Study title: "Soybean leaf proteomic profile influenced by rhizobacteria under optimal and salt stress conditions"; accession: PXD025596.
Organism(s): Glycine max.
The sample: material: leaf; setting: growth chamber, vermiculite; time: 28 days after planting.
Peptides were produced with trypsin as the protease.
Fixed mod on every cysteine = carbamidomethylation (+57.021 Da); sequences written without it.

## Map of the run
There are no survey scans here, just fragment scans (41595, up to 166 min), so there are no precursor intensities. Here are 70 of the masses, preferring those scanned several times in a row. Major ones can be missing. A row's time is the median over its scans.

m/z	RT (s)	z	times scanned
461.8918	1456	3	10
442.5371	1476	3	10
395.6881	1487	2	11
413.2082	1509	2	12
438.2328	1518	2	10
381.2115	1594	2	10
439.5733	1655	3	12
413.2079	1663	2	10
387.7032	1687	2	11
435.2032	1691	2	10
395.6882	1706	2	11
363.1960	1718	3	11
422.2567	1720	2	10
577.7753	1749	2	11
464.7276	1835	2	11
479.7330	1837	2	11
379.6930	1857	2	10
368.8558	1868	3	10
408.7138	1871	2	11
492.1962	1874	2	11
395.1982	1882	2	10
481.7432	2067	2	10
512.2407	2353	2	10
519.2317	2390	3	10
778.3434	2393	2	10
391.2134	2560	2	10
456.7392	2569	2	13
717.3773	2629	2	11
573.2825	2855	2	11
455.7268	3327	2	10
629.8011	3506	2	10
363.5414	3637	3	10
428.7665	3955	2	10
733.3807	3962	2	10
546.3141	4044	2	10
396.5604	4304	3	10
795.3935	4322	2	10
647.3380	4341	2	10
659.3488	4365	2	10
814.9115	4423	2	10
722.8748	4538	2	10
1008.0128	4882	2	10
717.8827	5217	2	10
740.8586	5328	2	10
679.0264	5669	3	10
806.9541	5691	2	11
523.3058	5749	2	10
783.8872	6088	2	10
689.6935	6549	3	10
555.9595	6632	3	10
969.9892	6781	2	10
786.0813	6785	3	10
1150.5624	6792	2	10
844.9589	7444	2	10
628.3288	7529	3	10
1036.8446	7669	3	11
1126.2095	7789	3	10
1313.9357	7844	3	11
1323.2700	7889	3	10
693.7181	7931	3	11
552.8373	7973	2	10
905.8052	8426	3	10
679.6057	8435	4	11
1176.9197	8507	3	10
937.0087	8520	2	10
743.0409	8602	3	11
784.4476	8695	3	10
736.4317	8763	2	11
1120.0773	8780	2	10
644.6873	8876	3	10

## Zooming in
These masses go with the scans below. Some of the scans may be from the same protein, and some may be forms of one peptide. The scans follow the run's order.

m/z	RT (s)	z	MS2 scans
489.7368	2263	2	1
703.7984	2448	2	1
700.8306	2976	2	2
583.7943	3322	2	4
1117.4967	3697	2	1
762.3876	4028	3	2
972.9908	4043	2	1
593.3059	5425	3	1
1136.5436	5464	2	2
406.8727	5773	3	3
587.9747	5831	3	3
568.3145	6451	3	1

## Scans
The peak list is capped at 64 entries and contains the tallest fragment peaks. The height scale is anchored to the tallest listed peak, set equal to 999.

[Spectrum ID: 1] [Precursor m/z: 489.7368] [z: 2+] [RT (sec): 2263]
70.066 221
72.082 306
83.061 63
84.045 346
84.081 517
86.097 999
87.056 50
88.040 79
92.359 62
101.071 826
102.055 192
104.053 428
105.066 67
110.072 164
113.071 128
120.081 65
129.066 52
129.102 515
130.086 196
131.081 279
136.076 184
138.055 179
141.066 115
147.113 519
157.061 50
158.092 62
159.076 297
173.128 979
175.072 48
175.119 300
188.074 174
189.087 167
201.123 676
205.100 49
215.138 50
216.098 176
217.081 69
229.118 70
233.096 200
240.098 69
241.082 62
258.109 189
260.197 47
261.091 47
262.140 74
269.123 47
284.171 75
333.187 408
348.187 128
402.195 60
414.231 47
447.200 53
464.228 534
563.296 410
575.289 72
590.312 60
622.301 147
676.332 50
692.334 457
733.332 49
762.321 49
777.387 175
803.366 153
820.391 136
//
ID: ASQEVMGTR (very high, 99%)
Source protein: RanBD1 domain-containing protein (LOC100797325, I1MCM4)
Peak annotations:
imm Q 101.071
y_4 464.228
y_6 692.334
imm M 104.053
y_5 563.296
y_3 333.187
imm E-H2O 84.045
imm V 72.082
y_1 175.119
b_2 159.076
a_2 131.081
imm E 102.055
y_7-NH3 803.366
y_7 820.391
b_2-H2O 141.066
y_1-NH3 158.092
y_4-NH3 447.200
b_3-H2O 269.123

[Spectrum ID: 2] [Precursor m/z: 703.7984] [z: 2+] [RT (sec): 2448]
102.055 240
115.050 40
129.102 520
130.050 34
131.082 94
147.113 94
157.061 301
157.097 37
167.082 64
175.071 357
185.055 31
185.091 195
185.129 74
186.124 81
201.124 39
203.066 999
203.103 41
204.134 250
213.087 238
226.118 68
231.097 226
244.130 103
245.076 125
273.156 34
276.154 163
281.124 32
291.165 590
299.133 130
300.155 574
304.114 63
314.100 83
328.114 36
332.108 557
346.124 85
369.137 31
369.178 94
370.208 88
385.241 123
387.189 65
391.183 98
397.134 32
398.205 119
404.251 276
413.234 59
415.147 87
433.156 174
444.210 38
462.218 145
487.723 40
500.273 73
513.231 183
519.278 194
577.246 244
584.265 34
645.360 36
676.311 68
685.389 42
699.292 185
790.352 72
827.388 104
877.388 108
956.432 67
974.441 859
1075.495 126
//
ID: SDETPSNVDADKE (very high, 99%)
Source protein: Cytochrome b5 heme-binding domain-containing protein (LOC100788825, I1NGS1)
Peak annotations:
b_2 203.066
y_9 974.441
b_3 332.108
a_2 175.071
y_5 577.246
imm E 102.055
int(ET-H2O) 213.087
int(ET) 231.097
int(PS) 185.091
int(PSNVD) 513.231
b_4 433.156
y_2 276.154
y_4 462.218
int(PSN) 299.133
y_10 1075.495
int(DE) 245.076
int(PSNV) 398.205
y_8 877.388
int(DK) 244.130
y_3 391.183
b_4-H2O 415.147
int(DET) 346.124
b_3-H2O 314.100
y_7 790.352
y_6 676.311
y_9-H2O 956.432
int(PS-H2O) 167.082
a_3 304.114
int(ET-CO) 203.103
y_9++ 487.723
y_4-H2O 444.210
int(PS-CO) 157.097
int(DET-H2O) 328.114
int(PSNVDA) 584.265
y_1-H2O 130.050
int(PSN-H2O) 281.124
b_2-H2O 185.055

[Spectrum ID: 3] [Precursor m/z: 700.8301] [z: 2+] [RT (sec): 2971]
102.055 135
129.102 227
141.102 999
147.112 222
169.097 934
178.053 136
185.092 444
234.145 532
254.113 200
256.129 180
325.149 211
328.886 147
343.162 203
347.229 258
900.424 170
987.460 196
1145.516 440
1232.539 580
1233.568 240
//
ID: APSSASSSSYELSK (very high, 99%)
Source protein: glucose-6-phosphate 1-epimerase (LOC100801977, A0A368UGQ6)
Peak annotations:
a_2 141.102
b_2 169.097
y_2 234.145
int(PS) 185.092
y_11 1145.516
y_3 347.229
y_1-H2O 129.102
y_1 147.112
b_4-H2O 325.149
b_4 343.162
y_9 987.460
b_3 256.129
y_8 900.424
imm E 102.055

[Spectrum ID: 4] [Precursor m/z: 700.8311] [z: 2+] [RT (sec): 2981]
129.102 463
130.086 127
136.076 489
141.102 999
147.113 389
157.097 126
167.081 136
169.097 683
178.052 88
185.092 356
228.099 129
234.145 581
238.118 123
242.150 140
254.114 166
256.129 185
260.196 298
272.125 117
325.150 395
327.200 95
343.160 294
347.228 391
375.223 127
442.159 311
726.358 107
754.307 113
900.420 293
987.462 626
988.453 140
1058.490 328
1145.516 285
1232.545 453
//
Same precursor as scan 3 and at about the same time. Shared peaks include scan 3's b_3, b_4, y_1, y_2, y_3, y_8, y_9 and y_11.
ID: APSSASSSSYELSK (very high, 99%)
Source protein: glucose-6-phosphate 1-epimerase (LOC100801977, A0A368UGQ6)
Peak annotations:
a_2 141.102
b_2 169.097
y_9 987.462
y_2 234.145
imm Y 136.076
y_1-H2O 129.102
y_12 1232.545
b_4-H2O 325.150
y_3 347.228
y_1 147.113
int(PS) 185.092
y_10 1058.490
b_4 343.160
y_8 900.420
y_11 1145.516
b_3 256.129
int(PSS-H2O) 254.114
int(PS-H2O) 167.081
y_1-NH3 130.086
int(PS-CO) 157.097
b_3-H2O 238.118
int(PSS) 272.125
y_6 726.358

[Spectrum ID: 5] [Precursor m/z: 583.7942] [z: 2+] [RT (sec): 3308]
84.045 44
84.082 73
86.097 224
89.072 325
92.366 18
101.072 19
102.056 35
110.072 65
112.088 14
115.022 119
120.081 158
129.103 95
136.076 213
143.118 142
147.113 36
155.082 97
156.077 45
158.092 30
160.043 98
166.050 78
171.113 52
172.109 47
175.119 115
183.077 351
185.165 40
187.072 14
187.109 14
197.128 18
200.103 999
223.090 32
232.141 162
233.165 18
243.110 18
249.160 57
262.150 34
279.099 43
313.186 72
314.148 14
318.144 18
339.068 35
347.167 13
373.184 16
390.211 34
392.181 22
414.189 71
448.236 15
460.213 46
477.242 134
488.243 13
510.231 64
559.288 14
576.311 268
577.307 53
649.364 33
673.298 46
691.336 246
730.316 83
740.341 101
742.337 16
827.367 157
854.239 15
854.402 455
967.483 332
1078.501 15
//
ID: AQIYDVSQSR (very high, 99%)
Source protein: Cytochrome b5 heme-binding domain-containing protein (LOC100788825, I1NGS1)
Peak annotations:
b_2 200.103
y_7 854.402
b_2-NH3 183.077
y_8 967.483
y_5 576.311
y_6 691.336
imm L/I 86.097
imm Y 136.076
y_4 477.242
y_1 175.119
b_3 313.186
a_2 172.109
y_4-NH3 460.213
imm Q-NH3 84.045
int(YD) 279.099
y_3 390.211
y_2 262.150
y_1-NH3 158.092
int(IYD) 392.181
imm Q 101.072
y_3-NH3 373.184
y_5-NH3 559.288
imm R-NH3 112.088
int(VS) 187.109

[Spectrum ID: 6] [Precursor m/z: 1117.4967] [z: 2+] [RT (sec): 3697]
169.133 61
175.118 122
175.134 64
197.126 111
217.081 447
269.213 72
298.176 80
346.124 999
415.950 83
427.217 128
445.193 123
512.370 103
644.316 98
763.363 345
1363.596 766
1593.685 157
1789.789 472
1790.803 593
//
ID: SEEVPVTEPESTGEPSESTSR (high, 90%)
Source protein: a variant or close relative of Cytochrome b5 heme-binding domain-containing protein (LOC100788825, I1NGS1)
Peak annotations:
b_3 346.124
y_13 1363.596
b_2 217.081
y_7 763.363
y_15 1593.685
int(PVTE) 427.217
b_4 445.193
y_1 175.118
int(VP) 197.126
int(PVT) 298.176
int(VP-CO) 169.133

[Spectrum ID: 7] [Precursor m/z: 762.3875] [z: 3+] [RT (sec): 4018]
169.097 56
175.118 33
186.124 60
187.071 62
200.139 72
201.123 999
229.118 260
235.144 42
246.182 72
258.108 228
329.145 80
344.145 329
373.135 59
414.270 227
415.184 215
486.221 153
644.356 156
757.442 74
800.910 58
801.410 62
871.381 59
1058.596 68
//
ID: DIDAAAKPTDTEDGKLETPAVK (high, 90%)
Source protein: Cytochrome b5 heme-binding domain-containing protein (LOC100788825, I1NGS1)
Peak annotations:
a_2 201.123
b_3 344.145
b_2 229.118
int(DAA) 258.108
y_4 414.270
b_4 415.184
y_6 644.356
b_5 486.221
int(DAAA) 329.145
y_7 757.442
y_2 246.182
int(AK) 200.139
y_15++ isotope 801.410
int(DA) 187.071
int(GK) 186.124
y_15++ 800.910
int(PA) 169.097

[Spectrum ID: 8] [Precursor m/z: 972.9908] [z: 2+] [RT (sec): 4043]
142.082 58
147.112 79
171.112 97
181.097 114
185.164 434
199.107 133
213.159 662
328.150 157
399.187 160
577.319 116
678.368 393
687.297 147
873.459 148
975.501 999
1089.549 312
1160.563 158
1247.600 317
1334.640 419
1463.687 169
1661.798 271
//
ID: LVAPTESSANPAETTTEVK (very high, 99%)
Source protein: RanBD1 domain-containing protein (LOC100797325, I1MCM4)
Peak annotations:
y_9 975.501
b_2 213.159
a_2 185.164
y_13 1334.640
y_6 678.368
y_12 1247.600
y_10 1089.549
y_16 1661.798
y_14 1463.687
int(APTE) 399.187
y_11 1160.563
int(PTE) 328.150
int(PT) 199.107
y_5 577.319
int(PT-H2O) 181.097
int(VA) 171.112
y_1 147.112

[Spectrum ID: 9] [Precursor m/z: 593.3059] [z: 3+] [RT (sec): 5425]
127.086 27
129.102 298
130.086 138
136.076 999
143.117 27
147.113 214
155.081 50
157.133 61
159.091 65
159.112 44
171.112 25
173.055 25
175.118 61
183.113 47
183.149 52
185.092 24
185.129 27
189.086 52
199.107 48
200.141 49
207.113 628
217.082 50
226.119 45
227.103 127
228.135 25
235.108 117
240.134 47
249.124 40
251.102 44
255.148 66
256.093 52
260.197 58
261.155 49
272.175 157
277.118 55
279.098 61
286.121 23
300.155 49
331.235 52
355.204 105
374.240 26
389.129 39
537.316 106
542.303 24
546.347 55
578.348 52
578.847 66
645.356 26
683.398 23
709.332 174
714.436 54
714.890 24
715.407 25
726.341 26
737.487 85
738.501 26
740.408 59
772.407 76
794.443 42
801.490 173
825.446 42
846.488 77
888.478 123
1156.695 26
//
ID: AYDGTDPEKPLLM(+15.99)AIK (high, 90%)
Source protein: Cytochrome b5 heme-binding domain-containing protein (LOC100788825, I1NGS1)
Peak annotations:
imm Y 136.076
a_2 207.113
y_1-H2O 129.102
y_1 147.113
y_7 801.490
y_1-NH3 130.086
int(PE) 227.103
b_2 235.108
y_7-CH4SO 737.487
y_14++ 772.407
y_10++ isotope 578.847
int(AI-CO) 157.133
int(YD) 279.098
y_14-CH4SO++ 740.408
y_2 260.197
y_10-CH4SO++ 546.347
int(TD-CO) 189.086
y_10++ 578.348
y_3 331.235
int(TD) 217.082
int(PE-CO) 199.107
int(YD-CO) 251.102
int(DGTD) 389.129
int(AI) 185.129
int(DG) 173.055
int(PLLM(+15.99)A) 542.303
y_13++ 714.890

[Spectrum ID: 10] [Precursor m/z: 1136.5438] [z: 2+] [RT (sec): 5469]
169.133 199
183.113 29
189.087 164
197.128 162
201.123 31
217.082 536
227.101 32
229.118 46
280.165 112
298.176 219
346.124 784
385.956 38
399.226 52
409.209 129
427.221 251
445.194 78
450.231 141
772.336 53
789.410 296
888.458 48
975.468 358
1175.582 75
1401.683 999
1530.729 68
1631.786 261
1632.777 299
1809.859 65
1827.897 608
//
ID: SEEVPVTEPESIGEPLESTSR (very high, 99%)
Source protein: Cytochrome b5 heme-binding domain-containing protein (LOC100788825, I1NGS1)
Peak annotations:
y_13 1401.683
b_3 346.124
y_17 1827.897
b_2 217.082
y_9 975.468
y_15 isotope 1632.777
y_7 789.410
y_15 1631.786
int(PVTE) 427.221
int(PVT) 298.176
int(VP-CO) 169.133
a_2 189.087
int(VP) 197.128
y_4 450.231
int(PVT-H2O) 280.165
b_4 445.194
y_11 1175.582
y_14 1530.729
int(EV) 229.118
int(EP) 227.101
int(VT) 201.123
int(VT-H2O) 183.113

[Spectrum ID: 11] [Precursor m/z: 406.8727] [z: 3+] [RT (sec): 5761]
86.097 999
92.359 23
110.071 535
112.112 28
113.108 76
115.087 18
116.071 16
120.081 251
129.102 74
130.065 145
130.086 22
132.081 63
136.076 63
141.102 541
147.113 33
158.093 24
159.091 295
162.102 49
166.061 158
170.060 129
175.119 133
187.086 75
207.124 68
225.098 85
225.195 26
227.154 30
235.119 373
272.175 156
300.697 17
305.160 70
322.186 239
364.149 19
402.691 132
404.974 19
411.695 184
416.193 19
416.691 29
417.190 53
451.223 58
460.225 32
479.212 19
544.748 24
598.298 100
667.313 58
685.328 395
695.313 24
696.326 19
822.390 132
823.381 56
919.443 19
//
ID: IWPHSFEFR (very high, 98%)
Source protein: glucose-6-phosphate 1-epimerase (LOC100801977, A0A368UGQ6)
Peak annotations:
imm L/I 86.097
imm H 110.071
y_5 685.328
int(PH) 235.119
imm W 159.091
imm F 120.081
y_2 322.186
y_6++ 411.695
a_2 272.175
y_1 175.119
y_6 822.390
y_6-H2O++ 402.691
y_4 598.298
int(HS) 225.098
y_2-NH3 305.160
int(PH-CO) 207.124
y_3 451.223
y_5-H2O 667.313
y_7++ 460.225
y_1-NH3 158.093
y_8-NH3++ 544.748
y_7 919.443
int(SFE) 364.149

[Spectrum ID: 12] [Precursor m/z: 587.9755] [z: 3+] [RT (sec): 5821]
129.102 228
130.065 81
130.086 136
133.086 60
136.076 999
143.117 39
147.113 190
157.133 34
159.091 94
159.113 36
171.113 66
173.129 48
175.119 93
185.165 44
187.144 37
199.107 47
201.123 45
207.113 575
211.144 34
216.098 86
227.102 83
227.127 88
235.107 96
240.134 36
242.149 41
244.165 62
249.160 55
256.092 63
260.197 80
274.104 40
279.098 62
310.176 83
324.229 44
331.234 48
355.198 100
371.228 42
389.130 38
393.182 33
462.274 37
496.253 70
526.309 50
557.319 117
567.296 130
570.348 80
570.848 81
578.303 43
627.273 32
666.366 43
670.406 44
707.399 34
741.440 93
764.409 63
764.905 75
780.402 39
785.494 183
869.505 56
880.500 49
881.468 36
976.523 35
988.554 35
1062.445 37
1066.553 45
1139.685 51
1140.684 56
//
Compared with scan 9, this peptide measures about 15.99 Da lighter. Recurring here: scan 9's b_2, y_1, y_2 and y_3. Shifted by that mass, divided by the ion's charge: scan 9's y_7 to 785.494, y_10++ to 570.348, y_14++ to 764.409.
ID: AYDGTDPEKPLLMAIK (high, 90%)
Source protein: Cytochrome b5 heme-binding domain-containing protein (LOC100788825, I1NGS1)
Peak annotations:
imm Y 136.076
a_2 207.113
y_1-H2O 129.102
y_1 147.113
y_7 785.494
y_1-NH3 130.086
int(PEK) 355.198
b_2 235.107
int(PE) 227.102
y_10++ isotope 570.848
y_10++ 570.348
y_2 260.197
y_14++ isotope 764.905
int(DGT-H2O) 256.092
y_14++ 764.409
int(YD) 279.098
y_10 isotope 1140.684
y_10 1139.685
int(PLLMA) 526.309
y_3 331.234
int(PE-CO) 199.107
int(PLL) 324.229
int(DGT) 274.104
int(DGTD) 389.130
y_4 462.274
int(PL) 211.144

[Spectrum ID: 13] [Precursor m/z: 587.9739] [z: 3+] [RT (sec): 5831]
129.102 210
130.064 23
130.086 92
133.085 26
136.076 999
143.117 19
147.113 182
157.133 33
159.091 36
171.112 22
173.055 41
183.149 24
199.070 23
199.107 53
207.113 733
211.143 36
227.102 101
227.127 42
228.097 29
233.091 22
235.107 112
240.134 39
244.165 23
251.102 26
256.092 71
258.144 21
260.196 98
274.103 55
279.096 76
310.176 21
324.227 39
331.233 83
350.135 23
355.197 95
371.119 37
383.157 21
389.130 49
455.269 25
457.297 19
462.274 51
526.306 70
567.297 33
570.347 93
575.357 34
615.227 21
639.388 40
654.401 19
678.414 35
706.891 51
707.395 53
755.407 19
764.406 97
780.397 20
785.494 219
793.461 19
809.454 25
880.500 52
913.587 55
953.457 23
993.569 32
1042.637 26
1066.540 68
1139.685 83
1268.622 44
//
The same precursor as scan 12 and at about the same time. The peaks in common include scan 12's y_1, y_2, y_3, y_4, y_7, y_10, y_10++ and y_14++.
ID: AYDGTDPEKPLLMAIK (very high, 99%)
Source protein: Cytochrome b5 heme-binding domain-containing protein (LOC100788825, I1NGS1)
Peak annotations:
imm Y 136.076
a_2 207.113
y_7 785.494
y_1-H2O 129.102
y_1 147.113
b_2 235.107
int(PE) 227.102
y_2 260.196
y_14++ 764.406
int(PEK) 355.197
y_10++ 570.347
y_1-NH3 130.086
y_10 1139.685
y_3 331.233
int(YD) 279.096
int(DGT-H2O) 256.092
int(PLLMA) 526.306
int(DGT) 274.103
y_8 913.587
int(PE-CO) 199.107
y_13++ isotope 707.395
y_13++ 706.891
y_4 462.274
int(DGTD) 389.130
int(DG) 173.055
int(PLLMAI) 639.388
int(EK-H2O) 240.134
int(PLL) 324.227
int(PL) 211.143
int(PEKPLL) 678.414
y_5 575.357
y_9 1042.637
int(YD-CO) 251.102
int(PLLM) 455.269
int(PL-CO) 183.149
b_3 350.135
int(EK) 258.144
y_14-H2O++ 755.407
y_8++ 457.297

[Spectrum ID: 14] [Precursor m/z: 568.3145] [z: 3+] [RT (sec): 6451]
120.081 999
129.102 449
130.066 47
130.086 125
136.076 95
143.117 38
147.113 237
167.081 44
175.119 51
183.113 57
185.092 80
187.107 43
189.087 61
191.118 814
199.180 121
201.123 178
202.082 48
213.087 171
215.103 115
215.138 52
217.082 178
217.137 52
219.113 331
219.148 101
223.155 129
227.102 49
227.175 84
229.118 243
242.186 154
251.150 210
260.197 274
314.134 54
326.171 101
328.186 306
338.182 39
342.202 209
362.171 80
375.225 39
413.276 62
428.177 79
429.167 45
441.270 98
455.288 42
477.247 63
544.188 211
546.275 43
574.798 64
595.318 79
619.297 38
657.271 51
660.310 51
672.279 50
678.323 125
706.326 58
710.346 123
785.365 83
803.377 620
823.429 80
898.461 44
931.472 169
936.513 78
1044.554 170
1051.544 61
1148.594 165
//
ID: AFVDLILKPSEDDIK (very high, 99%)
Source protein: glucose-6-phosphate 1-epimerase (LOC100801977, A0A368UGQ6)
Peak annotations:
imm F 120.081
a_2 191.118
y_7 803.377
y_1-H2O 129.102
b_2 219.113
int(VDL) 328.186
y_2 260.197
int(DL) 229.118
y_1 147.113
int(PSEDD) 544.188
int(DLI) 342.202
int(SE) 217.082
int(DL-CO) 201.123
y_9 1044.554
y_8 931.472
y_2-H2O 242.186
y_1-NH3 130.086
int(LI-CO) 199.180
int(VD) 215.103
int(VDLI) 441.270
int(LI) 227.175
y_7-H2O 785.365
int(PS) 185.092
int(FVD) 362.171
int(SE-CO) 189.087
y_6 706.326
int(PSE) 314.134
int(PSEDDI) 657.271
int(PS-H2O) 167.081
int(VD-CO) 187.107
int(DLIL) 455.288
y_3 375.225
y_5 619.297

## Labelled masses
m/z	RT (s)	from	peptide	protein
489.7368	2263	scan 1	ASQEVMGTR	RanBD1 domain-containing protein (I1MCM4)
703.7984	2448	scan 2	SDETPSNVDADKE	Cytochrome b5 heme-binding domain-containing protein (I1NGS1)
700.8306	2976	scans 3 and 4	APSSASSSSYELSK	glucose-6-phosphate 1-epimerase (A0A368UGQ6)
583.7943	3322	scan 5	AQIYDVSQSR	Cytochrome b5 heme-binding domain-containing protein (I1NGS1)
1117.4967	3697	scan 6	SEEVPVTEPESTGEPSESTSR	a variant or close relative of Cytochrome b5 heme-binding domain-containing protein (I1NGS1)
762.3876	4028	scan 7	DIDAAAKPTDTEDGKLETPAVK	Cytochrome b5 heme-binding domain-containing protein (I1NGS1)
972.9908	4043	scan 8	LVAPTESSANPAETTTEVK	RanBD1 domain-containing protein (I1MCM4)
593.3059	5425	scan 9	AYDGTDPEKPLLM(+15.99)AIK	Cytochrome b5 heme-binding domain-containing protein (I1NGS1)
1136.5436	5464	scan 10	SEEVPVTEPESIGEPLESTSR	Cytochrome b5 heme-binding domain-containing protein (I1NGS1)
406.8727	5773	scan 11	IWPHSFEFR	glucose-6-phosphate 1-epimerase (A0A368UGQ6)
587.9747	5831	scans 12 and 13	AYDGTDPEKPLLMAIK	Cytochrome b5 heme-binding domain-containing protein (I1NGS1)
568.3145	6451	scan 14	AFVDLILKPSEDDIK	glucose-6-phosphate 1-epimerase (A0A368UGQ6)

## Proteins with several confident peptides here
- Scans 1 and 8: 2 peptides of RanBD1 domain-containing protein (LOC100797325, I1MCM4). These scans cover residues 43-51 and 75-93 of its 451 residues.
- Scans 2, 5, 6, 7, 9, 10, 12 and 13: 6 peptides of Cytochrome b5 heme-binding domain-containing protein (LOC100788825, I1NGS1) or of its close relatives.
- Scans 3, 4, 11 and 14: 3 peptides of glucose-6-phosphate 1-epimerase (LOC100801977, A0A368UGQ6). These scans cover residues 6-19 and 117-140 of its 321 residues.